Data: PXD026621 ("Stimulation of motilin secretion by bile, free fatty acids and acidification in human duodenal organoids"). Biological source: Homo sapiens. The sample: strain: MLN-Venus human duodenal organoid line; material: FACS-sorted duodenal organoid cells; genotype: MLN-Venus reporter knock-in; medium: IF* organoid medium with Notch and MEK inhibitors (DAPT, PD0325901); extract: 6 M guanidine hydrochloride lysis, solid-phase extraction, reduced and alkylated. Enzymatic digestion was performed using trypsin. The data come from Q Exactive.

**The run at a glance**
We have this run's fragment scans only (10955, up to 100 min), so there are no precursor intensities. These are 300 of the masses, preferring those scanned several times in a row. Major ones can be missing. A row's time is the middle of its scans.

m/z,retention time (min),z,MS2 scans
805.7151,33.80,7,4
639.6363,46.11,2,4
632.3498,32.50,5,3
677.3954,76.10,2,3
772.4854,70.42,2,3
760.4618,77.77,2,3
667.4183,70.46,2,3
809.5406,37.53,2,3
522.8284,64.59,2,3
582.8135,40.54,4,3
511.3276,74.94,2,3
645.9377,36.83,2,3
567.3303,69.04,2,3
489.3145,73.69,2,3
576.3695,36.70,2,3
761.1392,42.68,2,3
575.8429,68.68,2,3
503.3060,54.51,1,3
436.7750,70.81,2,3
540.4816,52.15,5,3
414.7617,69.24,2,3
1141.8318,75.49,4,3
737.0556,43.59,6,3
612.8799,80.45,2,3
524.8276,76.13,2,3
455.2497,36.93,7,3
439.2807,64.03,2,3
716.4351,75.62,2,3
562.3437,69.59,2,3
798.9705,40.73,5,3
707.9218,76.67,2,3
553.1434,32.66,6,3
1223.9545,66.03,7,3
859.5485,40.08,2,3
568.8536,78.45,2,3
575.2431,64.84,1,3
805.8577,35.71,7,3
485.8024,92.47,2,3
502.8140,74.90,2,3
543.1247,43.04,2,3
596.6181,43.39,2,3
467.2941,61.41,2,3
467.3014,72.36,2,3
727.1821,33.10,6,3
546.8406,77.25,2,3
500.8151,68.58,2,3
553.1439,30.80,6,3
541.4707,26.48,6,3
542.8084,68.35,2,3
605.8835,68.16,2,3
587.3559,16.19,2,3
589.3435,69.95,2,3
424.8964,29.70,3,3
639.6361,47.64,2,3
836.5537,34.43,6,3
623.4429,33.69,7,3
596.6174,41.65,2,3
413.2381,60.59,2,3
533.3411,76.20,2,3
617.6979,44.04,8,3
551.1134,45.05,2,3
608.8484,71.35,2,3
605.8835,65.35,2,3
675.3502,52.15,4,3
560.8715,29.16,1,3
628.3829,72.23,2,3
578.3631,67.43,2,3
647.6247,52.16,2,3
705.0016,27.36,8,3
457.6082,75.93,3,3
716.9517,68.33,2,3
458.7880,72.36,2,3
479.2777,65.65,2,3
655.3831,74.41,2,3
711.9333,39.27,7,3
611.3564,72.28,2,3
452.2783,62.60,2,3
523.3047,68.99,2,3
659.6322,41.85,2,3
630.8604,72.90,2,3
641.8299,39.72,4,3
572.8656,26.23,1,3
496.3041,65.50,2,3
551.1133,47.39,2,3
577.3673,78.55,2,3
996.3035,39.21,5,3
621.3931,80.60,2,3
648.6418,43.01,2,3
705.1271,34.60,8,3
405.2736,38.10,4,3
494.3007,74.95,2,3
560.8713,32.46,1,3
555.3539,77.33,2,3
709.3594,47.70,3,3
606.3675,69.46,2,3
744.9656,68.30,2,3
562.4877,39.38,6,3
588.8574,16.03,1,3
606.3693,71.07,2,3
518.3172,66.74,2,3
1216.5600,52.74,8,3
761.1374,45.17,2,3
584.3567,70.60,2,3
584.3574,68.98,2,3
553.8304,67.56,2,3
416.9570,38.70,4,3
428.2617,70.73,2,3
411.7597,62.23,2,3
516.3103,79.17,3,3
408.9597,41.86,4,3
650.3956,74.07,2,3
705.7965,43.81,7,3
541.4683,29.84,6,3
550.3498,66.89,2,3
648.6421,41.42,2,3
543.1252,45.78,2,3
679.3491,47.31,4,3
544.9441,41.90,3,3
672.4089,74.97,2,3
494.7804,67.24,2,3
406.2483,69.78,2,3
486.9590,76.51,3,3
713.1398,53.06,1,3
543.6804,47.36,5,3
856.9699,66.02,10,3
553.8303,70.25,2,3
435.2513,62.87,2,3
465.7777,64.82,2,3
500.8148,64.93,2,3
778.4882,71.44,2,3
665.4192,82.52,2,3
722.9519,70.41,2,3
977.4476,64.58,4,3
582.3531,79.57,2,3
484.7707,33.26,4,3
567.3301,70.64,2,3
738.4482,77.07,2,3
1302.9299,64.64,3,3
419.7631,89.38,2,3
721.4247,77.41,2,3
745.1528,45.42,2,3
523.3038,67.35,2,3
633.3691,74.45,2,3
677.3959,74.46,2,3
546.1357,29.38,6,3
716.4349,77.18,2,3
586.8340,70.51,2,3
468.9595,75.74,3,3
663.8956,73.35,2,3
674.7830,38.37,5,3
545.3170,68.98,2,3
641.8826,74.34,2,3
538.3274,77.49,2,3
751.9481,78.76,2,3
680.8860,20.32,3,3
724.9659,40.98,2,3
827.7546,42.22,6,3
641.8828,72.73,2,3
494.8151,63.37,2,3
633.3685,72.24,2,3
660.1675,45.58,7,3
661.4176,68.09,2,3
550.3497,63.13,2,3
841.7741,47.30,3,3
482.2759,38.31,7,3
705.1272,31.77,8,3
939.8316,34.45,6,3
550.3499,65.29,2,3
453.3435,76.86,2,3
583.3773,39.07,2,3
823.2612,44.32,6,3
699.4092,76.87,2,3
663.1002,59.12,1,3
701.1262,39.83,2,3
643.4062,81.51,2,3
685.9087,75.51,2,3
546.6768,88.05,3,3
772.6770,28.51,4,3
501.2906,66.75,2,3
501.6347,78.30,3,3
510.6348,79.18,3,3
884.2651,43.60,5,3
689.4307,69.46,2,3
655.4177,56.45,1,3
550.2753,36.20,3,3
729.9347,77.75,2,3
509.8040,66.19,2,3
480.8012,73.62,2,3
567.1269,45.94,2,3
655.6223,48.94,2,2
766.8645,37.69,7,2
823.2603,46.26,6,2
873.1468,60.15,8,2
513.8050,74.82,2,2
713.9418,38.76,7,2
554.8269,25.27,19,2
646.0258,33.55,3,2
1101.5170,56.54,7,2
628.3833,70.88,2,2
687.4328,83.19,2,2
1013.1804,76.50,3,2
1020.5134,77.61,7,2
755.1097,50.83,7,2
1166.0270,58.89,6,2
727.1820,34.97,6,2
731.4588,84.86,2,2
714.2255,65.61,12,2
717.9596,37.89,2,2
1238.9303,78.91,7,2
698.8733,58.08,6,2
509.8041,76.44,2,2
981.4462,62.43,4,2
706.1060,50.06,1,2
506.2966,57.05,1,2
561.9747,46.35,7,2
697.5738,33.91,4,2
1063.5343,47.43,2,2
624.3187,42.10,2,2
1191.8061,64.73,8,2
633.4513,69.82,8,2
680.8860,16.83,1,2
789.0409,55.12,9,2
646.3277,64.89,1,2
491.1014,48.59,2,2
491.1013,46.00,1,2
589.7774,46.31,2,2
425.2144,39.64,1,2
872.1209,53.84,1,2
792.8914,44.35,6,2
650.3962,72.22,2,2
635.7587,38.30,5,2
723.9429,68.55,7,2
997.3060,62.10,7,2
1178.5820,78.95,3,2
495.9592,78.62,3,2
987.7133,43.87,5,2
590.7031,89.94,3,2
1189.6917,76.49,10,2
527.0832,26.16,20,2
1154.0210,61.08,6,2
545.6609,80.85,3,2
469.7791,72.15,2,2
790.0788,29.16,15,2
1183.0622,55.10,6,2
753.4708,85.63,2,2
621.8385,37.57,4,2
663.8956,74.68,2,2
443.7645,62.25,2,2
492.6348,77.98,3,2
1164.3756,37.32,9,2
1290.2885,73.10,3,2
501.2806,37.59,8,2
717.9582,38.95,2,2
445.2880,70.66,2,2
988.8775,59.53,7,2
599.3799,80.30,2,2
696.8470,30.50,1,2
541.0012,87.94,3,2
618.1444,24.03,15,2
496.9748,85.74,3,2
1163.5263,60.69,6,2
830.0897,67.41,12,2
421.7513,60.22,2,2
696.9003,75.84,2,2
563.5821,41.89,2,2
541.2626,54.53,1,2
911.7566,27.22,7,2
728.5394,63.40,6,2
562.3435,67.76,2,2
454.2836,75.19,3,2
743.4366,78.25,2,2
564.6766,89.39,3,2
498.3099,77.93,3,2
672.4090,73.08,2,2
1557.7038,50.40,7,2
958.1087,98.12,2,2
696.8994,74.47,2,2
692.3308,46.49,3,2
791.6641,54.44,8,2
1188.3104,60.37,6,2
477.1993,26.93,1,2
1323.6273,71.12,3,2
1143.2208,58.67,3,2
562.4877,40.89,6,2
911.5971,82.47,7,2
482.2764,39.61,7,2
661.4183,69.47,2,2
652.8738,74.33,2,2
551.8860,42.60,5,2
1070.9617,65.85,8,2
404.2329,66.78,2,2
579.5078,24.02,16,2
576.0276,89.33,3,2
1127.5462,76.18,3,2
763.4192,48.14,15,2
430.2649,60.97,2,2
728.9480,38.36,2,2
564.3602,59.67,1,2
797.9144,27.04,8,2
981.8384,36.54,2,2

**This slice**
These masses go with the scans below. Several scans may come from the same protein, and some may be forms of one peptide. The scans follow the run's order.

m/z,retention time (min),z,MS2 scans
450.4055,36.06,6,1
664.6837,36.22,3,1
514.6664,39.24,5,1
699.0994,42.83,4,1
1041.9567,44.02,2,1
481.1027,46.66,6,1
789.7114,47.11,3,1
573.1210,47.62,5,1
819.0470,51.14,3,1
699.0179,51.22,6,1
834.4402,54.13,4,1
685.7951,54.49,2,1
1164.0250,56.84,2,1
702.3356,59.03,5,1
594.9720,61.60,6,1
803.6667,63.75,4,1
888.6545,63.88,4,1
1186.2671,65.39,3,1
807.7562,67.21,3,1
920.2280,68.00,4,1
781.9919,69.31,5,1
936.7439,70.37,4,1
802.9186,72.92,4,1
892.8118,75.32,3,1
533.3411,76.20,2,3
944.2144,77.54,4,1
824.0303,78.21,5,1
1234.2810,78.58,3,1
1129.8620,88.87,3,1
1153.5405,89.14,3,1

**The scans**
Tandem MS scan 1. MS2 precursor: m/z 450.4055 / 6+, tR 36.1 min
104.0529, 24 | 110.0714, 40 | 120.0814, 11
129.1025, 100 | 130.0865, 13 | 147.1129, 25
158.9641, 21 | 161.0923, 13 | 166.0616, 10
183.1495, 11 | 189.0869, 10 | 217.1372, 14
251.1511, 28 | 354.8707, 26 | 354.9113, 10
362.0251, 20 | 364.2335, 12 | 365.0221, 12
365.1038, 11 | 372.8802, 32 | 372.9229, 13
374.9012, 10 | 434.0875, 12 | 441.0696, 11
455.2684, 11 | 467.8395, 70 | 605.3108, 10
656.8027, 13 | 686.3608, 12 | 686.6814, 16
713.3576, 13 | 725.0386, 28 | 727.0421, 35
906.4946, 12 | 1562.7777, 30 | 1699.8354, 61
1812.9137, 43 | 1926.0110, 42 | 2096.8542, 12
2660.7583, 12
Candidate: TSNKPLMIIHHLDEC[Carbamidomethyl]PHSQALKK
Reliability: probable, 90%
Source protein: Anterior gradient protein 2 homolog (AGR2, O95994)
Identified fragments: y1 = 147.1129, y12^2+ = 713.3576, y13 = 1562.7777, y14 = 1699.8354, y15 = 1812.9137, y16 = 1926.0110, y17^3+ = 686.3608, b2 = 189.0869, y1-H2O = 129.1025, y1-NH3 = 130.0865, a2 = 161.0923, internal IIH = 364.2335, internal PLMI = 455.2684, Imm-M = 104.0529, Imm-H = 110.0714

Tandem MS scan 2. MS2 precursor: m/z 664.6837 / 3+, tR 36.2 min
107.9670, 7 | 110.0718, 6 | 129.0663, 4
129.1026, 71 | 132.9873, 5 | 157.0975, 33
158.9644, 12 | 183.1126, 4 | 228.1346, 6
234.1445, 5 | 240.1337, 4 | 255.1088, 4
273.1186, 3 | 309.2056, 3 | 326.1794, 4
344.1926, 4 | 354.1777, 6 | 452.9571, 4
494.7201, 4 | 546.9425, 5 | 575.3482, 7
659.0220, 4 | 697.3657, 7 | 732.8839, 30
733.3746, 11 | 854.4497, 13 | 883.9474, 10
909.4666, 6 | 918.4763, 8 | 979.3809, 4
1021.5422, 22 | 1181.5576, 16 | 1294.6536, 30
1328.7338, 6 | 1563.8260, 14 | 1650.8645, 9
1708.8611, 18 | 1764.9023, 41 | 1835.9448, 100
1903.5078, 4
Candidate: GVAGGSVAVLC[Carbamidomethyl]PYNRKESK
Reliability: secure, 99%
Source protein: Polymeric immunoglobulin receptor (PIGR, P01833)
Identified fragments: y2 = 234.1445, y8 = 1021.5422, y10 = 1294.6536, y11^2+ = 697.3657, y12^2+ = 732.8839, y13 = 1563.8260, y14 = 1650.8645, y15^2+ = 854.4497, y16 = 1764.9023, y17 = 1835.9448, y17^2+ = 918.4763, b2 = 157.0975, b3 = 228.1346, y17-H2O^2+ = 909.4666, a2 = 129.1026, internal AG = 129.0663, internal AGGS = 273.1186

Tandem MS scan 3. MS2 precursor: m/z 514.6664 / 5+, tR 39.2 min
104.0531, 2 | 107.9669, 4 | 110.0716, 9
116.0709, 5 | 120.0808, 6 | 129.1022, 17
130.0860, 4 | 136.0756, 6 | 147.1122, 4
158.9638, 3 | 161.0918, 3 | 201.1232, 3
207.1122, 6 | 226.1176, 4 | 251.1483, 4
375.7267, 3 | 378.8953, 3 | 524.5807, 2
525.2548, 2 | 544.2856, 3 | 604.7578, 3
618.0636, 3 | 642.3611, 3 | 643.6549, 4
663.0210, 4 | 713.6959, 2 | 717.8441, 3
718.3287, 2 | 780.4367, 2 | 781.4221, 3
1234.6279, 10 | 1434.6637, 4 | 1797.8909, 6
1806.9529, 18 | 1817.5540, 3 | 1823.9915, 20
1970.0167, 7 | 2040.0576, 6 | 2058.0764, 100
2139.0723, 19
Relative to scan 1, the neutral mass is about 128.09 Da lighter. Shared peaks include that scan's y1. Shifted by that mass, divided by the ion's charge: that scan's y13 to 1434.6637 (y12 here), y16 to 1797.8909 (y15 here), y17^3+ to 643.6549 (y16^3+ here).
Candidate: TSNKPLMIIHHLDEC[Carbamidomethyl]PHSQALK
Reliability: probable, 90%
Source protein: Anterior gradient protein 2 homolog (AGR2, O95994)
Identified fragments: y1 = 147.1122, y7 = 780.4367, y12 = 1434.6637, y12^2+ = 717.8441, y13^3+ = 524.5807, y15 = 1797.8909, y16^3+ = 643.6549, y18 = 2139.0723, y18^3+ = 713.6959, y21^2+ = 1234.6279, y1-H2O = 129.1022, y1-NH3 = 130.0860, b4-H2O^2+ = 207.1122, a2 = 161.0918, Imm-M = 104.0531, Imm-H = 110.0716

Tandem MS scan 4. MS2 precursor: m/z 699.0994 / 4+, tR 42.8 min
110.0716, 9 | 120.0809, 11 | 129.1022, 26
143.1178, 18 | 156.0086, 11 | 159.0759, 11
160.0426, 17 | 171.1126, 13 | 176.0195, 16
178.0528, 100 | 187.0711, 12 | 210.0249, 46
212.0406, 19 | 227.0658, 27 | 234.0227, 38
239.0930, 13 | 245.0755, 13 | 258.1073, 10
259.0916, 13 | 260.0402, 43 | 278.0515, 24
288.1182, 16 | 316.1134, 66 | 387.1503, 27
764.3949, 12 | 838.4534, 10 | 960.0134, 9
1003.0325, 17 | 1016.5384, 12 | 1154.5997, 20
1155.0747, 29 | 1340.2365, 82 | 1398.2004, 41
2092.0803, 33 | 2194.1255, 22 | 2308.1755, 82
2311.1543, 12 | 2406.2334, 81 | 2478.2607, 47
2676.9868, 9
Candidate: no reliable match

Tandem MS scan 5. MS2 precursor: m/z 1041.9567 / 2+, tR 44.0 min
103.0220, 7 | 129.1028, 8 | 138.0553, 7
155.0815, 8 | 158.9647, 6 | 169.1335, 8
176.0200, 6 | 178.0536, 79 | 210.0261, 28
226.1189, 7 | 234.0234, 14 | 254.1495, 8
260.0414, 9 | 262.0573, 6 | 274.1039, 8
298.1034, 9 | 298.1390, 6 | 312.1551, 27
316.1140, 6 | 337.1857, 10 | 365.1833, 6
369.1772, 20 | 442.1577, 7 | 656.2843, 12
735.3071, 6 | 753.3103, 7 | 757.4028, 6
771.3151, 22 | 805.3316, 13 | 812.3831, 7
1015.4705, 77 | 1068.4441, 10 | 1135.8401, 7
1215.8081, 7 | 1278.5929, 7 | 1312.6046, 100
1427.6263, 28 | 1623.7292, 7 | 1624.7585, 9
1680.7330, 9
Candidate: SGEEGPVDPAEPIREEENE
Reliability: probable, 90%
Source protein: Promotilin (MLN, P12872)
Identified fragments: y6 = 805.3316, y8 = 1015.4705, y11 = 1312.6046, y12 = 1427.6263, y14 = 1623.7292, y14^2+ = 812.3831, b3 = 274.1039, b7 = 656.2843, b8 = 771.3151, b11 = 1068.4441, b13 = 1278.5929, b5-H2O = 442.1577, b8-H2O = 753.3103, internal GP = 155.0815, internal GPV = 254.1495, internal GEE-H2O = 298.1034, internal PAE = 298.1390, internal PVD = 312.1551, internal GEE = 316.1140, internal GPVD = 369.1772

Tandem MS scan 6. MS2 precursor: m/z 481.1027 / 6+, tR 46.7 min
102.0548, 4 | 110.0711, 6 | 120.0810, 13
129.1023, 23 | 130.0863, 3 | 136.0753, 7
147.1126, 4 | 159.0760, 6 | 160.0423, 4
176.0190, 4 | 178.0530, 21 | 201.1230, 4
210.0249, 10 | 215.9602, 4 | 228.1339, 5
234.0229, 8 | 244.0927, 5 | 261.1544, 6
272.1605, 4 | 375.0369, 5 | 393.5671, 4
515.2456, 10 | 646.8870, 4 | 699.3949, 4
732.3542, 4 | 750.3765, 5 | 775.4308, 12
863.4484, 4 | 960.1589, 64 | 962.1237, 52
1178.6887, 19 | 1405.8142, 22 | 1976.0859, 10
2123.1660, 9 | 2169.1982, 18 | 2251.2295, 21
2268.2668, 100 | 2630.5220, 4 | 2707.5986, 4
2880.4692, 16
Candidate: SAINEVVTREYTINIHKRIHGVGFK
Reliability: probable, 90%
Source protein: Large ribosomal subunit protein eL31 (RPL31, P62899)
Identified fragments: y1 = 147.1126, y10 = 1178.6887, y10^3+ = 393.5671, y12 = 1405.8142, y18 = 2169.1982, y19 = 2268.2668, b2 = 159.0760, b3 = 272.1605, b5 = 515.2456, y1-H2O = 129.1023, y1-NH3 = 130.0863, y19-NH3 = 2251.2295, internal VT = 201.1230, internal IN = 228.1339, internal NE = 244.0927, Imm-E = 102.0548, Imm-H = 110.0711, Imm-F = 120.0810, Imm-Y = 136.0753

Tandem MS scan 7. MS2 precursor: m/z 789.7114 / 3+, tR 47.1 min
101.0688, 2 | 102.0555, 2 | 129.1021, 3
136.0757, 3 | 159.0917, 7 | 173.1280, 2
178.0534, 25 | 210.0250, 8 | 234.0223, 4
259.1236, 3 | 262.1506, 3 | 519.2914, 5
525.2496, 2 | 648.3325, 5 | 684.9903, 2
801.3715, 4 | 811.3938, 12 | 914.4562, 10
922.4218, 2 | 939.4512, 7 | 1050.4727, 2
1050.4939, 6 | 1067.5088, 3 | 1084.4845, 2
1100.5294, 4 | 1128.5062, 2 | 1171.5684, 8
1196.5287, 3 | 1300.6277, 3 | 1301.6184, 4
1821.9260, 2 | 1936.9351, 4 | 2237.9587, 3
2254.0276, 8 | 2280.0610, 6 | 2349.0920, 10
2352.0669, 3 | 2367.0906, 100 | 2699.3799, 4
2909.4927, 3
Candidate: TTYQIENFAQAFGSQFKSGSR
Reliability: uncertain, 60%
Source protein: Zinc finger protein 281 (ZNF281, Q9Y2X9), if the peptide is right
Identified fragments: y2 = 262.1506, y10 = 1100.5294, y11 = 1171.5684, b9-H2O = 1050.4939, Imm-E = 102.0555, Imm-Y = 136.0757

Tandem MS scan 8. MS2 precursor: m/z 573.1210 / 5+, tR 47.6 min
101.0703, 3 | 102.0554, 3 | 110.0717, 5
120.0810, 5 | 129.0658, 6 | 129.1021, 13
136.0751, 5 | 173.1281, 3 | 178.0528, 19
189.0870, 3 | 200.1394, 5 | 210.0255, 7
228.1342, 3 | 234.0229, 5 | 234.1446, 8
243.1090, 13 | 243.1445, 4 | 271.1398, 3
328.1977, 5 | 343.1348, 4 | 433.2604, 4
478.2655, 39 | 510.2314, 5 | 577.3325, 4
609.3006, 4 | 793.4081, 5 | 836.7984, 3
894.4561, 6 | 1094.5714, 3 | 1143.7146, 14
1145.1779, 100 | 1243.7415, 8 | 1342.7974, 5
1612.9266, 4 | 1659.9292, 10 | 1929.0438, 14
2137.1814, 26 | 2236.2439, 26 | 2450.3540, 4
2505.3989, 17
Candidate: AGNLGGGVVTIERSKSKITVTSEVPFSK
Reliability: probable, 90%
Source protein: Large ribosomal subunit protein eL22 (RPL22, P35268)
Identified fragments: y2 = 234.1446, y4 = 478.2655, y5 = 577.3325, y7 = 793.4081, y8 = 894.4561, y10 = 1094.5714, y19 = 2137.1814, y20 = 2236.2439, b2 = 129.0658, b3 = 243.1090, y1-H2O = 129.1021, b7-NH3 = 510.2314, b8-NH3 = 609.3006, a2 = 101.0703, internal LGG = 228.1342, internal GGGV = 271.1398, Imm-E = 102.0554, Imm-F = 120.0810

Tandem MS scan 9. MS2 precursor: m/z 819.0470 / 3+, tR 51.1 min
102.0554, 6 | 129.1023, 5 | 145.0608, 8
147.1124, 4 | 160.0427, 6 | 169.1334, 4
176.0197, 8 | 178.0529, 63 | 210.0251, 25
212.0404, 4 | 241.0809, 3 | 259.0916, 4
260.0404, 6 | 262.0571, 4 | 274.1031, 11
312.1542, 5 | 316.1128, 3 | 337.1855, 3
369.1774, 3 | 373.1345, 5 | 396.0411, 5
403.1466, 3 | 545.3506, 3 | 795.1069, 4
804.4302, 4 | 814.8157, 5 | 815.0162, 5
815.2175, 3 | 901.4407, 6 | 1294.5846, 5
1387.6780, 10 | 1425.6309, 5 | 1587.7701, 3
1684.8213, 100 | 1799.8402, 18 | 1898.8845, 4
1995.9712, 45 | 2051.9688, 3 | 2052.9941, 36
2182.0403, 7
Against scan 5, this peptide measures about 372.22 Da heavier. Shared peaks include that scan's b3. Shifted by that mass: scan 5's y8 to 1387.6780 (y11 here), y11 to 1684.8213 (y14 here), y12 to 1799.8402 (y15 here), y14 to 1995.9712 (y17 here).
Candidate: SGEEGPVDPAEPIREEENEMIK
Reliability: probable, 90%
Source protein: Promotilin (MLN, P12872)
Identified fragments: y1 = 147.1124, y11 = 1387.6780, y13 = 1587.7701, y14 = 1684.8213, y15 = 1799.8402, y17 = 1995.9712, y18 = 2052.9941, y19 = 2182.0403, b2 = 145.0608, b3 = 274.1031, b4 = 403.1466, y1-H2O = 129.1023, internal EE-H2O = 241.0809, internal EE = 259.0916, internal PVD = 312.1542, internal GEE = 316.1128, internal GPVD = 369.1774, internal EEN = 373.1345, Imm-E = 102.0554

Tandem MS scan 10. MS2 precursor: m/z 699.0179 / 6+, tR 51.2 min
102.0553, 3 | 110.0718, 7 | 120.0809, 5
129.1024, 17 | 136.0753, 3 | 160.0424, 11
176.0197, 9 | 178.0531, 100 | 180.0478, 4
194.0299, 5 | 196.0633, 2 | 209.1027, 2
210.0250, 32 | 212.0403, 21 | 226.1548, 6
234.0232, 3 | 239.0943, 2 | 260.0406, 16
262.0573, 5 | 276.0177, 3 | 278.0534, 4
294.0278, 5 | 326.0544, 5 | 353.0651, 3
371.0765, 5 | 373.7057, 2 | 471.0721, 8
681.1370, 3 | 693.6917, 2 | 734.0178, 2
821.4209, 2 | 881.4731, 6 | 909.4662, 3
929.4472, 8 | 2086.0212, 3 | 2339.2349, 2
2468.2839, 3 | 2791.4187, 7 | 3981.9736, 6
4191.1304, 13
Candidate: AHGRINPYMSSPC[Carbamidomethyl]HIEMILTEKEQIVPKPEEEVAQK
Reliability: uncertain, 60%
Source protein: Large ribosomal subunit protein uL22 (RPL17, P18621), if the peptide is right
Identified fragments: y8 = 929.4472, y20 = 2339.2349, y21 = 2468.2839, b2 = 209.1027, b7^2+ = 373.7057, b8 = 909.4662, y1-H2O = 129.1024, a8 = 881.4731, Imm-E = 102.0553, Imm-H = 110.0718, Imm-Y = 136.0753

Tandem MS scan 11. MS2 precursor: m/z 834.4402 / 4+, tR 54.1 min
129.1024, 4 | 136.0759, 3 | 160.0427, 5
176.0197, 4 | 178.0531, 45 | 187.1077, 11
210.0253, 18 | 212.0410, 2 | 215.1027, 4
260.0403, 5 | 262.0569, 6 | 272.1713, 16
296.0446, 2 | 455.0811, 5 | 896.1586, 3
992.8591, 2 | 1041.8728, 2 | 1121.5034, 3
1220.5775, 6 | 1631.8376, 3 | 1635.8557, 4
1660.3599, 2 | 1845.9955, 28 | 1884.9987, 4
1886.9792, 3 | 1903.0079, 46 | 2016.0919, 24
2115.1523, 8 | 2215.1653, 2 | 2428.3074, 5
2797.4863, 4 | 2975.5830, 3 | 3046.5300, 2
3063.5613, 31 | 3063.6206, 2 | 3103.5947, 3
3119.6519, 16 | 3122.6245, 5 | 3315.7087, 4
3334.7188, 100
Candidate: DVGSYQEKVDVVLGPIQLQTPPRREEEPR
Reliability: probable, 90%
Source protein: Scavenger receptor cysteine-rich domain-containing protein DMBT1 (DMBT1, Q9UGM3)
Identified fragments: y2 = 272.1713, y13 = 1635.8557, y15 = 1845.9955, y16 = 1903.0079, y17 = 2016.0919, y18 = 2115.1523, y21 = 2428.3074, y25^3+ = 992.8591, y26 = 3063.6206, b2 = 215.1027, b10 = 1121.5034, b11 = 1220.5775, b27 = 3063.5613, y16-H2O = 1884.9987, y27-NH3 = 3103.5947, b27-NH3 = 3046.5300, a2 = 187.1077, precursor = 3334.7188, Imm-Y = 136.0759

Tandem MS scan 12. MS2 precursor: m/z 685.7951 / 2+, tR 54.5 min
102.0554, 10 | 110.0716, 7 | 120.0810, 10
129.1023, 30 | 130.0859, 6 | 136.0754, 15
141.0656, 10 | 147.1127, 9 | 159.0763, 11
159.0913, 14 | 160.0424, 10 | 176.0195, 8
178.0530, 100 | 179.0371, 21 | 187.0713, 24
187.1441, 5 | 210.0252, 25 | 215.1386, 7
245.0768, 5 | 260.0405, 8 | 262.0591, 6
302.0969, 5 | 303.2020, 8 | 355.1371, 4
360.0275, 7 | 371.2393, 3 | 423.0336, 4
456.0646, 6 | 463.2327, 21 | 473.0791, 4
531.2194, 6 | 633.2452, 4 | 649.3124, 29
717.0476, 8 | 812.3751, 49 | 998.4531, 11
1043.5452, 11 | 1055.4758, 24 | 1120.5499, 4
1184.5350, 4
Candidate: ADEGWYWC[Carbamidomethyl]GVK
Reliability: secure, 99%
Source protein: Polymeric immunoglobulin receptor (PIGR, P01833)
Identified fragments: y1 = 147.1127, y3 = 303.2020, y4 = 463.2327, y5 = 649.3124, y6 = 812.3751, y7 = 998.4531, y8 = 1055.4758, b2 = 187.0713, y1-H2O = 129.1023, y1-NH3 = 130.0859, a2 = 159.0763, internal DE = 245.0768, internal DEG = 302.0969, Imm-E = 102.0554, Imm-Y = 136.0754, Imm-W = 159.0913

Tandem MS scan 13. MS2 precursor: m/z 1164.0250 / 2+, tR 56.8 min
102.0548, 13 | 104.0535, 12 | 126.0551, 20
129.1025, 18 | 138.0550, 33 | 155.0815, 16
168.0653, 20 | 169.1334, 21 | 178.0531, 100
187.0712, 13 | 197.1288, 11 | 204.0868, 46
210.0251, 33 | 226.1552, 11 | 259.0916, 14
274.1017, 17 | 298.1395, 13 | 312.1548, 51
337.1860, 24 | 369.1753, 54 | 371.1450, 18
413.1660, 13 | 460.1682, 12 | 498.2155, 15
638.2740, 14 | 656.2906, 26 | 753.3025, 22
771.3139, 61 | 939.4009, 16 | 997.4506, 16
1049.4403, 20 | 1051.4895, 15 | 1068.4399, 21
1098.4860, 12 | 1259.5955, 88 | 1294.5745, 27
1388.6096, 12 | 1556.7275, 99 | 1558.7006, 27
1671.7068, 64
Against scan 9, this peptide measures about 128.08 Da lighter. The peaks in common include scan 9's b3. Shifted by that mass: scan 9's y11 to 1259.5955 (y10 here), y14 to 1556.7275 (y13 here).
Candidate: SGEEGPVDPAEPIREEENEMI
Reliability: probable, 90%
Source protein: Promotilin (MLN, P12872)
Identified fragments: y8 = 1049.4403, y10 = 1259.5955, y11 = 1388.6096, y13 = 1556.7275, b3 = 274.1017, b5 = 460.1682, b7 = 656.2906, b8 = 771.3139, b10 = 939.4009, b11 = 1068.4399, b20^2+ = 1098.4860, b7-H2O = 638.2740, b8-H2O = 753.3025, internal PAE = 298.1395, internal PVD = 312.1548, internal GPVD = 369.1753, internal EEGP = 413.1660, Imm-E = 102.0548, Imm-M = 104.0535

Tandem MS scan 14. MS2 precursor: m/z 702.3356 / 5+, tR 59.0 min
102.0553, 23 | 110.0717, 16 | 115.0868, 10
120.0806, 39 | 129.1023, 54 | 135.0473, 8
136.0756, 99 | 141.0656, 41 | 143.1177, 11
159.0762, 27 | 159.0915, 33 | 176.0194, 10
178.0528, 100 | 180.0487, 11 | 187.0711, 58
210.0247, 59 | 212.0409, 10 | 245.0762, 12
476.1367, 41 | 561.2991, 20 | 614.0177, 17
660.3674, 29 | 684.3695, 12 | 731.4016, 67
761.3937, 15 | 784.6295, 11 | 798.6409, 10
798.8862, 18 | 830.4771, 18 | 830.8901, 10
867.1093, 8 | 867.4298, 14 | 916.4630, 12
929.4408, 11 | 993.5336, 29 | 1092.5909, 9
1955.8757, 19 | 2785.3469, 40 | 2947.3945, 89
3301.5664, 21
Candidate: ADEGWYWC[Carbamidomethyl]GVKQGHFYGETAAVYVAVEERK via the M+2 peak
Reliability: probable, 90%
Source protein: Polymeric immunoglobulin receptor (PIGR, P01833)
Identified fragments: y4 = 561.2991, y5 = 660.3674, y6 = 731.4016, y7 = 830.4771, y8 = 993.5336, y9 = 1092.5909, y14^2+ = 761.3937, y16^2+ = 916.4630, y25 = 2947.3945, b2 = 187.0711, y1-H2O = 129.1023, y28-H2O = 3301.5664, a2 = 159.0762, internal DE = 245.0762, Imm-E = 102.0553, Imm-H = 110.0717, Imm-F = 120.0806, Imm-Y = 136.0756, Imm-W = 159.0915

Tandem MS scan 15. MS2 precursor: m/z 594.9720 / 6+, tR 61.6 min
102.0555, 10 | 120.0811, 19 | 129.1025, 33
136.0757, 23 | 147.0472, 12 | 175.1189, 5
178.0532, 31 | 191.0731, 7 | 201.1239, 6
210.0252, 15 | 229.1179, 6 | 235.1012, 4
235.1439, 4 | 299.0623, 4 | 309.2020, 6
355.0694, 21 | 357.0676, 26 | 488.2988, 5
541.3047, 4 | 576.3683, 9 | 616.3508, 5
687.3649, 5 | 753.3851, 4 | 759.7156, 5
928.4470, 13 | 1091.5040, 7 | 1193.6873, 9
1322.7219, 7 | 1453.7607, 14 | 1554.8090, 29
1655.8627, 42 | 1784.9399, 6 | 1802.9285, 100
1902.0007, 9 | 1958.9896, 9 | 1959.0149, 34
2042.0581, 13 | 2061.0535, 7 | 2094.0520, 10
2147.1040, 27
Candidate: IKWGDAGAEYVVESTGVFTTMEKAGAHLQGGAKR
Reliability: probable, 90%
Source protein: Glyceraldehyde-3-phosphate dehydrogenase (GAPDH, P04406)
Identified fragments: y1 = 175.1189, y5 = 488.2988, y6 = 616.3508, y12 = 1193.6873, y13 = 1322.7219, y14 = 1453.7607, y15 = 1554.8090, y16 = 1655.8627, y17 = 1802.9285, y18 = 1902.0007, y19 = 1959.0149, y20^3+ = 687.3649, y21 = 2147.1040, b9 = 928.4470, b10 = 1091.5040, y17-H2O = 1784.9399, y20-H2O = 2042.0581, internal VE-CO = 201.1239, internal VE = 229.1179, Imm-E = 102.0555, Imm-F = 120.0811, Imm-Y = 136.0757

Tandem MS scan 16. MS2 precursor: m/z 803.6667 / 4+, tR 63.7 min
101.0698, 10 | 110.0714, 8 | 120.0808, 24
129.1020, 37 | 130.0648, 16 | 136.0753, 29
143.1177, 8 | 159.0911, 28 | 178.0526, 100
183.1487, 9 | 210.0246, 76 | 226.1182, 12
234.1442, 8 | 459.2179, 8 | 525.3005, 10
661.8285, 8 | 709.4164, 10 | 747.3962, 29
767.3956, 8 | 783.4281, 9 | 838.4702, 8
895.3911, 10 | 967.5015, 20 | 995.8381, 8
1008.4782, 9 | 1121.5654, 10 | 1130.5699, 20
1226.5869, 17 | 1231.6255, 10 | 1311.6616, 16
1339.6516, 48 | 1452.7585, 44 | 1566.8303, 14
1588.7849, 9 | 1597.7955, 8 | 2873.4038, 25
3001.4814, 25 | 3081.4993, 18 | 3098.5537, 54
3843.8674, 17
Candidate: LPQTLSRGWGDQLIWTQTYEEALYKSK
Reliability: secure, 99%
Source protein: Anterior gradient protein 2 homolog (AGR2, O95994)
Identified fragments: y2 = 234.1442, y4 = 525.3005, y6 = 709.4164, y7 = 838.4702, y8 = 967.5015, y9 = 1130.5699, y10 = 1231.6255, y24 = 2873.4038, y25 = 3001.4814, y26 = 3098.5537, b12 = 1339.6516, b13 = 1452.7585, b14^2+ = 783.4281, y1-H2O = 129.1020, y26-NH3 = 3081.4993, b12-NH3^2+ = 661.8285, a2 = 183.1487, internal PQ = 226.1182, Imm-Q = 101.0698, Imm-Y = 136.0753, Imm-W = 159.0911

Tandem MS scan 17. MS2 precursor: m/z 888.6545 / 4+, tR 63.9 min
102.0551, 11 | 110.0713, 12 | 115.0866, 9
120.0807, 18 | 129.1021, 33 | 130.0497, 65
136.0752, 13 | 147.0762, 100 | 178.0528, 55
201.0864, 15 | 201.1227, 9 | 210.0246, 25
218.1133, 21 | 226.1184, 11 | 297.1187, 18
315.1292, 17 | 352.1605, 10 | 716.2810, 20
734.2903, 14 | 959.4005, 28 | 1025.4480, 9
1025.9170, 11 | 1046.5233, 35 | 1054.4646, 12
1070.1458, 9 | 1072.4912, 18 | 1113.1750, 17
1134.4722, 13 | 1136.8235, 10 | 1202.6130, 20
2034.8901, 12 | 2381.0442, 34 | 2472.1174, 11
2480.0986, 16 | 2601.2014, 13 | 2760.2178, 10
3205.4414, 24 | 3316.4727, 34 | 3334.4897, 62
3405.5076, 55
Candidate: EANMKC[Carbamidomethyl]PQIVIAFYEERLTWHSC[Carbamidomethyl]PEDEAQ
Reliability: probable, 90%
Source protein: Chromobox protein homolog 3 (CBX3, Q13185)
Identified fragments: y1 = 147.0762, y2 = 218.1133, y18^2+ = 1134.4722, y19 = 2381.0442, y20 = 2480.0986, b2 = 201.0864, b3 = 315.1292, b6 = 734.2903, b8 = 959.4005, b9 = 1072.4912, b26 = 3205.4414, b27 = 3334.4897, b28 = 3405.5076, y1-NH3 = 130.0497, b3-H2O = 297.1187, b6-H2O = 716.2810, b9-H2O = 1054.4646, b27-H2O = 3316.4727, a1 = 102.0551, internal PQ = 226.1184, Imm-H = 110.0713, Imm-F = 120.0807, Imm-Y = 136.0752

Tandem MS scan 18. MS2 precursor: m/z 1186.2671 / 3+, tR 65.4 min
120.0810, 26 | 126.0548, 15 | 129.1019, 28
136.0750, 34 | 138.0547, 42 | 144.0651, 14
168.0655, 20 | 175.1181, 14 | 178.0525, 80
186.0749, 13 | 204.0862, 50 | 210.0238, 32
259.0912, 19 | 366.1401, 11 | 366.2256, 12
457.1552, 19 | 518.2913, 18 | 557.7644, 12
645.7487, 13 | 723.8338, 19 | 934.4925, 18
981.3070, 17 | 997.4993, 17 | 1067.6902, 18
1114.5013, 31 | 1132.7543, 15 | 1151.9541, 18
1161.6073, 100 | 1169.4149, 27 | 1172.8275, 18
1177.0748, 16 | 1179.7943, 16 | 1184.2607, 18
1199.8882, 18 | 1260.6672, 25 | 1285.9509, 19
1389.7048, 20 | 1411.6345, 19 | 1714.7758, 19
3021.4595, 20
Candidate: KYWSQQIEESTTVVTTQSAEVGAAETTLTELR
Reliability: uncertain, 60%
Source protein: Keratin, type I cytoskeletal 18 (KRT18, P05783) (or a close relative), if the peptide is right
Identified fragments: y1 = 175.1181, y4 = 518.2913, y11 = 1161.6073, y12 = 1260.6672, y13 = 1389.7048, b7 = 934.4925, b28-H2O = 3021.4595, Imm-Y = 136.0750

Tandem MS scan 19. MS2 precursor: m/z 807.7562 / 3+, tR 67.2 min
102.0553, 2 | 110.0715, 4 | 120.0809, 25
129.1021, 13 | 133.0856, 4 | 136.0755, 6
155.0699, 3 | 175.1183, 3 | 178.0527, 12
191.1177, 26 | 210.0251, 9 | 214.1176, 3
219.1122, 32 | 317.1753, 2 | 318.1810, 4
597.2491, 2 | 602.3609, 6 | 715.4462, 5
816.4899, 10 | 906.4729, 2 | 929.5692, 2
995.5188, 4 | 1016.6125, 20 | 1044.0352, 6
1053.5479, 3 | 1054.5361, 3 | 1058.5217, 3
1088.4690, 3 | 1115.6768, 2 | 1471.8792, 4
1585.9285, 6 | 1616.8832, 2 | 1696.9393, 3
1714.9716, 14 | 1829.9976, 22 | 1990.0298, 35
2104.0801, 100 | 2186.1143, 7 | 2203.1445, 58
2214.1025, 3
Candidate: AFVNC[Carbamidomethyl]DENSRLVSLTLNLVTR
Reliability: secure, 99%
Source protein: Polymeric immunoglobulin receptor (PIGR, P01833)
Identified fragments: y1 = 175.1183, y5 = 602.3609, y6 = 715.4462, y7 = 816.4899, y8 = 929.5692, y9 = 1016.6125, y10 = 1115.6768, y13 = 1471.8792, y14 = 1585.9285, y15 = 1714.9716, y16 = 1829.9976, y17 = 1990.0298, y17^2+ = 995.5188, y18 = 2104.0801, y19 = 2203.1445, b2 = 219.1122, b3 = 318.1810, b10^2+ = 597.2491, y18-NH3^2+ = 1044.0352, y19-NH3 = 2186.1143, a2 = 191.1177, internal VN = 214.1176, Imm-E = 102.0553, Imm-F = 120.0809

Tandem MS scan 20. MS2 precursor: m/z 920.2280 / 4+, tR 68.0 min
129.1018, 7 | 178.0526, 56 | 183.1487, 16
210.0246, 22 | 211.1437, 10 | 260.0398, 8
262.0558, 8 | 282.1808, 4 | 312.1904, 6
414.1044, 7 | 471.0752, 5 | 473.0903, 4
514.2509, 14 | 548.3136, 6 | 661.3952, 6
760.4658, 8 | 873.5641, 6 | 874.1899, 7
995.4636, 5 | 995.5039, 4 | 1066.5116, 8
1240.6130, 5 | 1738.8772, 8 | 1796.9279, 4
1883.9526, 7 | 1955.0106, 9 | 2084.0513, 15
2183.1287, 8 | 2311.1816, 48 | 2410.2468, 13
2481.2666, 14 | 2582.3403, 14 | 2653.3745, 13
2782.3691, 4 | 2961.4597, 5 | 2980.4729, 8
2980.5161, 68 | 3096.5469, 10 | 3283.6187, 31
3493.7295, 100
Candidate: LAPITSDPTEATAVGAVEASFKC[Carbamidomethyl]C[Carbamidomethyl]SGAIIVLTKSGR
Reliability: secure, 99%
Source protein: Pyruvate kinase PKM (PKM, P14618)
Identified fragments: y5 = 548.3136, y6 = 661.3952, y7 = 760.4658, y16 = 1796.9279, y17 = 1883.9526, y18 = 1955.0106, y19 = 2084.0513, y20 = 2183.1287, y22 = 2311.1816, y23 = 2410.2468, y24 = 2481.2666, y25 = 2582.3403, y26 = 2653.3745, y29 = 2980.5161, y32 = 3283.6187, y34 = 3493.7295, y34^4+ = 874.1899, b3 = 282.1808, y34-NH3^2+ = 1738.8772, internal PI-CO = 183.1487, internal PI = 211.1437, internal PIT = 312.1904, internal PITSD = 514.2509

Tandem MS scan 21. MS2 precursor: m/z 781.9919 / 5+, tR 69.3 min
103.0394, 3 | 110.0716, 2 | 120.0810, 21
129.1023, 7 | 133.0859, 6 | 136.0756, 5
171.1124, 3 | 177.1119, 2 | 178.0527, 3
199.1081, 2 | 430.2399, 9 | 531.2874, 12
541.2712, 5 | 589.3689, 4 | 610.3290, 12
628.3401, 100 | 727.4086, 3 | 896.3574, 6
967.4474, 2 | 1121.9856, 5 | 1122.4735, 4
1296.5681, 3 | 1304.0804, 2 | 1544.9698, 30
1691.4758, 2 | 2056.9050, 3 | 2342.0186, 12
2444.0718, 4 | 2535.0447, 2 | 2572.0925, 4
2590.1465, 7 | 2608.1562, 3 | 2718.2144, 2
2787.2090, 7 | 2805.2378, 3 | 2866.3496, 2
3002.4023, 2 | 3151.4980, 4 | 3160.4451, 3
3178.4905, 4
Candidate: SFSKESDDPMAYIHFTAEGEVTFKSILFVPTSAPR via the M+1 peak
Reliability: probable, 90%
Source protein: Endoplasmin (HSP90B1, P14625)
Identified fragments: y4 = 430.2399, y5 = 531.2874, y6 = 628.3401, y7 = 727.4086, b8 = 896.3574, b18 = 2056.9050, b20^2+ = 1121.9856, b21 = 2342.0186, b23 = 2590.1465, b24 = 2718.2144, b25 = 2805.2378, b28 = 3178.4905, y6-H2O = 610.3290, b23-H2O = 2572.0925, b25-H2O = 2787.2090, b28-H2O = 3160.4451, internal PT-CO = 171.1124, internal PT = 199.1081, Imm-H = 110.0716, Imm-F = 120.0810, Imm-Y = 136.0756

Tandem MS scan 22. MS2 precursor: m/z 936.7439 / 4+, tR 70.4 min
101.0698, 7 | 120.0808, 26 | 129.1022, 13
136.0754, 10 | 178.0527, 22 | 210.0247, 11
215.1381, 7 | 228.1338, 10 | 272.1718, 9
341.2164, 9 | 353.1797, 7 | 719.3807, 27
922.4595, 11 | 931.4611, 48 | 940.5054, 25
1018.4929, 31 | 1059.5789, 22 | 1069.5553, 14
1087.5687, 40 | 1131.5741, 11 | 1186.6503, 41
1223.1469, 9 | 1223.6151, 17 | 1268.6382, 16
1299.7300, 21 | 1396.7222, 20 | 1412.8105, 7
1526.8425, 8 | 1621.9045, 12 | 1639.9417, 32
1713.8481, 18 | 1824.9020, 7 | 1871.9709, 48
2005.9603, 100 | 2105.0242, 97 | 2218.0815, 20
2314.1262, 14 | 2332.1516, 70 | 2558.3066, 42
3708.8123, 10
Candidate: EIQKLAEQFVLLNLVYETTDKHLSPDGQYVPR
Reliability: secure, 99%
Source protein: Anterior gradient protein 2 homolog (AGR2, O95994)
Identified fragments: y2 = 272.1718, y6 = 719.3807, y8 = 931.4611, y9 = 1018.4929, y10 = 1131.5741, y11 = 1268.6382, y12 = 1396.7222, y15 = 1713.8481, y17 = 2005.9603, y18 = 2105.0242, y19 = 2218.0815, y20 = 2332.1516, y22 = 2558.3066, b8 = 940.5054, b9 = 1087.5687, b10 = 1186.6503, b11 = 1299.7300, b12 = 1412.8105, b13 = 1526.8425, b14 = 1639.9417, y16-H2O = 1824.9020, y20-H2O = 2314.1262, b3-H2O = 353.1797, b9-H2O = 1069.5553, b14-H2O = 1621.9045, a2 = 215.1381, a9 = 1059.5789, internal LN = 228.1338, internal LLN = 341.2164, Imm-Q = 101.0698, Imm-F = 120.0808, Imm-Y = 136.0754

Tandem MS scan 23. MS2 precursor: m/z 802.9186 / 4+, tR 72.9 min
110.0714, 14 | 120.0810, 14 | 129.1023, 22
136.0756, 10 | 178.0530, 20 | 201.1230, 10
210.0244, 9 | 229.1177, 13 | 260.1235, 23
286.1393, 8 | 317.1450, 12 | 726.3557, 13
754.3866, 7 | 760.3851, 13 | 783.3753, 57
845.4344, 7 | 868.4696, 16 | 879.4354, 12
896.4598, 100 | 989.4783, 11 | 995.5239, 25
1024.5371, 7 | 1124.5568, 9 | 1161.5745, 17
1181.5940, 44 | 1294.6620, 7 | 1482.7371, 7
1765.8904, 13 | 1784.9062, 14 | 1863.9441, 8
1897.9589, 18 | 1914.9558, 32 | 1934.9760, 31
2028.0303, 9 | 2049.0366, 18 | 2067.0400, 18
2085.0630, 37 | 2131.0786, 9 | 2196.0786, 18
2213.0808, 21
Candidate: VIHDNFGIVEGLMTTVHAITATQKTVDGPSG
Reliability: secure, 99%
Source protein: Glyceraldehyde-3-phosphate dehydrogenase (GAPDH, P04406)
Identified fragments: y3 = 260.1235, y4 = 317.1450, y8 = 760.3851, y10 = 989.4783, y12 = 1161.5745, y15 = 1482.7371, y19 = 1914.9558, y20 = 2028.0303, y21 = 2085.0630, b6 = 726.3557, b7 = 783.3753, b8 = 896.4598, b9 = 995.5239, b10 = 1124.5568, b11 = 1181.5940, b12 = 1294.6620, b17 = 1863.9441, b18 = 1934.9760, b19^2+ = 1024.5371, y18-H2O = 1765.8904, y21-H2O = 2067.0400, y22-H2O = 2196.0786, b8-NH3 = 879.4354, b20-H2O = 2131.0786, a8 = 868.4696, internal TV = 201.1230, internal VE = 229.1177, internal VEG = 286.1393, Imm-H = 110.0714, Imm-F = 120.0810

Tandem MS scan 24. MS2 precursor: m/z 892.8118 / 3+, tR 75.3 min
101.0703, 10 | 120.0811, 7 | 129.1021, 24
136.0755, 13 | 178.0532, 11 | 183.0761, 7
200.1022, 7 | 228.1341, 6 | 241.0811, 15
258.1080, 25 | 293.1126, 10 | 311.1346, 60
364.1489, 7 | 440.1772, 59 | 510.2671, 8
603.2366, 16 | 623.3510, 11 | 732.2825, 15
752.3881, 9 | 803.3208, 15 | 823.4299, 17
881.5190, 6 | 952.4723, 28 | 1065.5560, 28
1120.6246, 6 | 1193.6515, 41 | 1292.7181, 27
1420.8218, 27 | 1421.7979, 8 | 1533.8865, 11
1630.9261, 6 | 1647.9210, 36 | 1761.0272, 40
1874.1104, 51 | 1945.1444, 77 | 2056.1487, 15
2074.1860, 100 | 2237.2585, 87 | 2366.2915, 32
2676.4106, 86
Candidate: [Gln->pyro-Glu]-QAQEYEALLNIKVKLEAEIATYR
Reliability: secure, 99%
Source protein: Keratin, type I cytoskeletal 18 (KRT18, P05783) (or a close relative)
Identified fragments: y4 = 510.2671, y5 = 623.3510, y6 = 752.3881, y7 = 823.4299, y8 = 952.4723, y9 = 1065.5560, y10 = 1193.6515, y11 = 1292.7181, y12 = 1420.8218, y13 = 1533.8865, y15 = 1761.0272, y16 = 1874.1104, y17 = 1945.1444, y18 = 2074.1860, y19 = 2237.2585, y20 = 2366.2915, b2 = 183.0761, b3 = 311.1346, b4 = 440.1772, b5 = 603.2366, b6 = 732.2825, b7 = 803.3208, y14-NH3 = 1630.9261, precursor = 2676.4106, internal AQ = 200.1022, internal LN = 228.1341, internal QE = 258.1080, internal EY = 293.1126, internal YEA = 364.1489, Imm-Q = 101.0703, Imm-Y = 136.0755

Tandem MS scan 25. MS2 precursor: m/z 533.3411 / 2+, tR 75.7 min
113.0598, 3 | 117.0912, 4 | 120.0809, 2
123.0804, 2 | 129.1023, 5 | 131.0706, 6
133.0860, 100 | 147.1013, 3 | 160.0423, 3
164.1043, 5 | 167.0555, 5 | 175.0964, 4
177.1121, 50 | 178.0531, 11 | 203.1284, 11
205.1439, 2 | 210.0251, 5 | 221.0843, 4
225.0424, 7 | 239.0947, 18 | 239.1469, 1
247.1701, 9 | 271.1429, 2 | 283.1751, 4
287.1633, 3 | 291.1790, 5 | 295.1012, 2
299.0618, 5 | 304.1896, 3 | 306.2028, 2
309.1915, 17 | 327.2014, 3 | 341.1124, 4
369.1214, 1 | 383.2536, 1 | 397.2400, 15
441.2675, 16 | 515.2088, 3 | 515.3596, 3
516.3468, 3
Candidate: no confident match

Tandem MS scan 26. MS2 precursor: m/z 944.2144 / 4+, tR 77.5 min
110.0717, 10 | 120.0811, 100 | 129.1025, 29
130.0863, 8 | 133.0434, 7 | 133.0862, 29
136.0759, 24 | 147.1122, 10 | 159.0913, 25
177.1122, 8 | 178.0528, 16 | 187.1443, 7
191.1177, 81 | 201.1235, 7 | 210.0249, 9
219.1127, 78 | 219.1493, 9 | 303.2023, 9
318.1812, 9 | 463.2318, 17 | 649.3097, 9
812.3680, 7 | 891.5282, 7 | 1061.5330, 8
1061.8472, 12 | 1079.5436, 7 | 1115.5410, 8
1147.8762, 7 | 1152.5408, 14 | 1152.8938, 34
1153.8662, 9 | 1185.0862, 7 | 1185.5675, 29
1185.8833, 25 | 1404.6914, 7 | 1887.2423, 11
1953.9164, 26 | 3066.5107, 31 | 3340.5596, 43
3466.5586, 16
Candidate: AFVNC[Carbamidomethyl]DENSRLVSLTLNLVTRADEGWYWC[Carbamidomethyl]GVK via the M+1 peak
Reliability: favoured, 80%
Source protein: Polymeric immunoglobulin receptor (PIGR, P01833), if the peptide is right
Identified fragments: y1 = 147.1122, y3 = 303.2023, y4 = 463.2318, y5 = 649.3097, y6 = 812.3680, y16 = 1953.9164, y26 = 3066.5107, y29^3+ = 1152.5408, y30^3+ = 1185.5675, b2 = 219.1127, b3 = 318.1812, y1-H2O = 129.1025, y1-NH3 = 130.0863, b20-NH3^2+ = 1115.5410, a2 = 191.1177, internal SL = 201.1235, Imm-F = 120.0811, Imm-C(cam) = 133.0434, Imm-Y = 136.0759, Imm-W = 159.0913

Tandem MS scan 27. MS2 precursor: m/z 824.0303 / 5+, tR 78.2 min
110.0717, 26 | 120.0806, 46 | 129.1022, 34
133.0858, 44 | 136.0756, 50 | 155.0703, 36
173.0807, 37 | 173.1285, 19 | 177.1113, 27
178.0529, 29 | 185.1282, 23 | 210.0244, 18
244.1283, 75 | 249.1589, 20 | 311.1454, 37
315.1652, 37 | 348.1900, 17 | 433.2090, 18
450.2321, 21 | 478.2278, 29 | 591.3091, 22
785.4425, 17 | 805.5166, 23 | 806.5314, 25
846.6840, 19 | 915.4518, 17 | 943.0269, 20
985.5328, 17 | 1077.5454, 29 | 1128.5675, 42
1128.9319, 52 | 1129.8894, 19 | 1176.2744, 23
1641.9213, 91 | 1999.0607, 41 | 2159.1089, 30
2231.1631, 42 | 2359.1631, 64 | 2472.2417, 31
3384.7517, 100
Candidate: SGVAYIAAPSGSAADKVVIEAC[Carbamidomethyl]DELGIILAHTNLRLFHH
Reliability: probable, 90%
Source protein: Bifunctional purine biosynthesis protein ATIC (ATIC, P31939)
Identified fragments: y14 = 1641.9213, y17 = 1999.0607, y18 = 2159.1089, y20 = 2359.1631, y21 = 2472.2417, y31^3+ = 1128.5675, b3 = 244.1283, b4 = 315.1652, b5 = 478.2278, b6 = 591.3091, a5 = 450.2321, internal IA = 185.1282, internal AYI = 348.1900, Imm-H = 110.0717, Imm-F = 120.0806, Imm-Y = 136.0756

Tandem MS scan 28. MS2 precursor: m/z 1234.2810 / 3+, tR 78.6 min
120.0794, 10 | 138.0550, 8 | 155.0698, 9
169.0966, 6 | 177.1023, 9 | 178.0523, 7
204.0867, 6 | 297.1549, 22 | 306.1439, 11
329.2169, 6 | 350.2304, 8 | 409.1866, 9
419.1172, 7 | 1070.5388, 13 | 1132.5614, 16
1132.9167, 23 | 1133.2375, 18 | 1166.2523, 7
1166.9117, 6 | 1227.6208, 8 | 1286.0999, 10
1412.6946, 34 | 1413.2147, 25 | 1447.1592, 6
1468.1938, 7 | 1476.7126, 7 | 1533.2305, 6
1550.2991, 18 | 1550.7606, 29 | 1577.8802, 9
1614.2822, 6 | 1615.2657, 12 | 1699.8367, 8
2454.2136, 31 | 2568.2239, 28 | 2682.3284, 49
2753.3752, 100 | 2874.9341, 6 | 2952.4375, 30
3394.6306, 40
Candidate: GFTPAQFQAALDEYEELNVWQVNASRTRITFV
Reliability: probable, 90%
Source protein: DNA replication licensing factor MCM7 (MCM7, P33993)
Identified fragments: y13 = 1577.8802, y20 = 2454.2136, y20^2+ = 1227.6208, y22 = 2682.3284, y23 = 2753.3752, y24^2+ = 1412.6946, y25 = 2952.4375, y25^2+ = 1476.7126, y26^2+ = 1550.2991, y27^2+ = 1614.2822, y30^3+ = 1166.2523, b3 = 306.1439, b11 = 1132.5614, y25-NH3^2+ = 1468.1938, a2 = 177.1023, internal PA = 169.0966, internal PAQ = 297.1549, Imm-F = 120.0794

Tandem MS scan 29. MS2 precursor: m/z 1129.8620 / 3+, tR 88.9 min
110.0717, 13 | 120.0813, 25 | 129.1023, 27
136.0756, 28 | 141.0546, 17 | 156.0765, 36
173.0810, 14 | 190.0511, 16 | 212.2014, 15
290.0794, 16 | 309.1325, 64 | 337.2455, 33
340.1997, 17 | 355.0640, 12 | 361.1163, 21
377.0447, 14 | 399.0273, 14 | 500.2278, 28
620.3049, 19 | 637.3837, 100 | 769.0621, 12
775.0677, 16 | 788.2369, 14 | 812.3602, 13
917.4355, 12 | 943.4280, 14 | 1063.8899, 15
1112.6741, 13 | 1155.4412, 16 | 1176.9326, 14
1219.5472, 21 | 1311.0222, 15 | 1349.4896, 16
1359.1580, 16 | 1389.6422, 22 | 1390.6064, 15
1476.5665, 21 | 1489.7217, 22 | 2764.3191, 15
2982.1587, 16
Candidate: FQSSAVMALQEAC[Carbamidomethyl]EAYLVGLFEDTNLC[Carbamidomethyl]AIH
Reliability: uncertain, 60%
Source protein: Histone H3.1 (H3C1, P68431), if the peptide is right
Identified fragments: y1 = 156.0765, y3 = 340.1997, y4 = 500.2278, y8 = 943.4280, y10 = 1219.5472, y12 = 1389.6422, b6 = 620.3049, internal EAC[Carbamidomethyl] = 361.1163, Imm-H = 110.0717, Imm-F = 120.0813, Imm-Y = 136.0756

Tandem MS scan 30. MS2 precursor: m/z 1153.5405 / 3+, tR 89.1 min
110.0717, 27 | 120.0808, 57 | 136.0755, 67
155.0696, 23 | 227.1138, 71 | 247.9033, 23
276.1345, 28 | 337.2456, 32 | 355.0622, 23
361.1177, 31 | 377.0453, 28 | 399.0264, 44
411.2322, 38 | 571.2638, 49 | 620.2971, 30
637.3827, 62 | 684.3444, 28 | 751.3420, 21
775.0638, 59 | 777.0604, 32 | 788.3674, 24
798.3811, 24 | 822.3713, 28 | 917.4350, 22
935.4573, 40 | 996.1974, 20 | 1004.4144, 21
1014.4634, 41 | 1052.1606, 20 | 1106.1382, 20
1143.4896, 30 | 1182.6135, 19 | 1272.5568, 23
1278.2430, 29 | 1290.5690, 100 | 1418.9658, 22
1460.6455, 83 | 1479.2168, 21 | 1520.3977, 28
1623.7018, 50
Candidate: FQSSAVMALQEAC[Carbamidomethyl]EAYLVGLFEDTNLC[Carbamidomethyl]AIHA
Reliability: probable, 90%
Source protein: Histone H3.1 (H3C1, P68431)
Identified fragments: y2 = 227.1138, y4 = 411.2322, y5 = 571.2638, y6 = 684.3444, y7 = 798.3811, y9 = 1014.4634, y10 = 1143.4896, y11 = 1290.5690, y13 = 1460.6455, b2 = 276.1345, b6 = 620.2971, b7 = 751.3420, b8 = 822.3713, b9 = 935.4573, b15 = 1623.7018, y11-H2O = 1272.5568, b9-H2O = 917.4350, internal EAC[Carbamidomethyl] = 361.1177, Imm-H = 110.0717, Imm-F = 120.0808, Imm-Y = 136.0755

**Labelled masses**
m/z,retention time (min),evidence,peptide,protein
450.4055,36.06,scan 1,TSNKPLMIIHHLDEC[Carbamidomethyl]PHSQALKK,AGR2
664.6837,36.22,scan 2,GVAGGSVAVLC[Carbamidomethyl]PYNRKESK,PIGR
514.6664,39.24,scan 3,TSNKPLMIIHHLDEC[Carbamidomethyl]PHSQALK,AGR2
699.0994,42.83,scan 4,unknown,-
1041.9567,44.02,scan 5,SGEEGPVDPAEPIREEENE,MLN
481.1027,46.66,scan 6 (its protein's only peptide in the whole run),SAINEVVTREYTINIHKRIHGVGFK,RPL31 (rests on one peptide)
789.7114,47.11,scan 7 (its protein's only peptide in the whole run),TTYQIENFAQAFGSQFKSGSR (uncertain),"ZNF281, if the peptide is right (rests on one peptide)"
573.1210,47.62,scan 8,AGNLGGGVVTIERSKSKITVTSEVPFSK,RPL22
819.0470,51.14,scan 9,SGEEGPVDPAEPIREEENEMIK,MLN
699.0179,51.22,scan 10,AHGRINPYMSSPC[Carbamidomethyl]HIEMILTEKEQIVPKPEEEVAQK (uncertain),"RPL17, if the peptide is right"
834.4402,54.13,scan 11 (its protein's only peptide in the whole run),DVGSYQEKVDVVLGPIQLQTPPRREEEPR,DMBT1 (rests on one peptide)
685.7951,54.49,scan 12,ADEGWYWC[Carbamidomethyl]GVK,PIGR
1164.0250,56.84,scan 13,SGEEGPVDPAEPIREEENEMI,MLN
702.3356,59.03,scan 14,ADEGWYWC[Carbamidomethyl]GVKQGHFYGETAAVYVAVEERK via the M+2 peak,PIGR
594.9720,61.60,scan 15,IKWGDAGAEYVVESTGVFTTMEKAGAHLQGGAKR,GAPDH
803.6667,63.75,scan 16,LPQTLSRGWGDQLIWTQTYEEALYKSK,AGR2
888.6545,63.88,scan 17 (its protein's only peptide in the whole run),EANMKC[Carbamidomethyl]PQIVIAFYEERLTWHSC[Carbamidomethyl]PEDEAQ,CBX3 (rests on one peptide)
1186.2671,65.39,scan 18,KYWSQQIEESTTVVTTQSAEVGAAETTLTELR (uncertain),"KRT18 (or a close relative), if the peptide is right"
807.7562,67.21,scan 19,AFVNC[Carbamidomethyl]DENSRLVSLTLNLVTR,PIGR
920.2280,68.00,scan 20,LAPITSDPTEATAVGAVEASFKC[Carbamidomethyl]C[Carbamidomethyl]SGAIIVLTKSGR,PKM
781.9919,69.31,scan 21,SFSKESDDPMAYIHFTAEGEVTFKSILFVPTSAPR via the M+1 peak,HSP90B1
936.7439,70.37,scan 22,EIQKLAEQFVLLNLVYETTDKHLSPDGQYVPR,AGR2
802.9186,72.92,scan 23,VIHDNFGIVEGLMTTVHAITATQKTVDGPSG,GAPDH
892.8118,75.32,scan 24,[Gln->pyro-Glu]-QAQEYEALLNIKVKLEAEIATYR,KRT18 (or a close relative)
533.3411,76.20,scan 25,"likely a PEG-type polymer or detergent, in a series with steps of C2H4O",-
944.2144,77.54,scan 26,AFVNC[Carbamidomethyl]DENSRLVSLTLNLVTRADEGWYWC[Carbamidomethyl]GVK via the M+1 peak (uncertain),"PIGR, if the peptide is right"
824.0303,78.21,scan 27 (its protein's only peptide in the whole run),SGVAYIAAPSGSAADKVVIEAC[Carbamidomethyl]DELGIILAHTNLRLFHH,ATIC (rests on one peptide)
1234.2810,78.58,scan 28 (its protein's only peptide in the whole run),GFTPAQFQAALDEYEELNVWQVNASRTRITFV,MCM7 (rests on one peptide)
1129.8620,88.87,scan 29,FQSSAVMALQEAC[Carbamidomethyl]EAYLVGLFEDTNLC[Carbamidomethyl]AIH (uncertain),"H3C1, if the peptide is right"
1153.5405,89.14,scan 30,FQSSAVMALQEAC[Carbamidomethyl]EAYLVGLFEDTNLC[Carbamidomethyl]AIHA,H3C1

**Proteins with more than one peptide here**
- Scans 1, 3, 16 and 22: 4 peptides of Anterior gradient protein 2 homolog (AGR2, O95994). These scans cover residues 40-89 and 96-127 of its 175 residues.
- Scans 2, 12, 14 and 19: 4 peptides of Polymeric immunoglobulin receptor (PIGR, P01833). These scans cover residues 361-379 and 516-566 of its 764 residues. Scan 26 may belong here too.
- Scans 5, 9 and 13: 3 peptides of Promotilin (MLN, P12872). These scans cover residues 57-78 of its 115 residues.
- Scans 15 and 23: 2 peptides of Glyceraldehyde-3-phosphate dehydrogenase (GAPDH, P04406). These scans cover residues 85-118 and 163-193 of its 335 residues.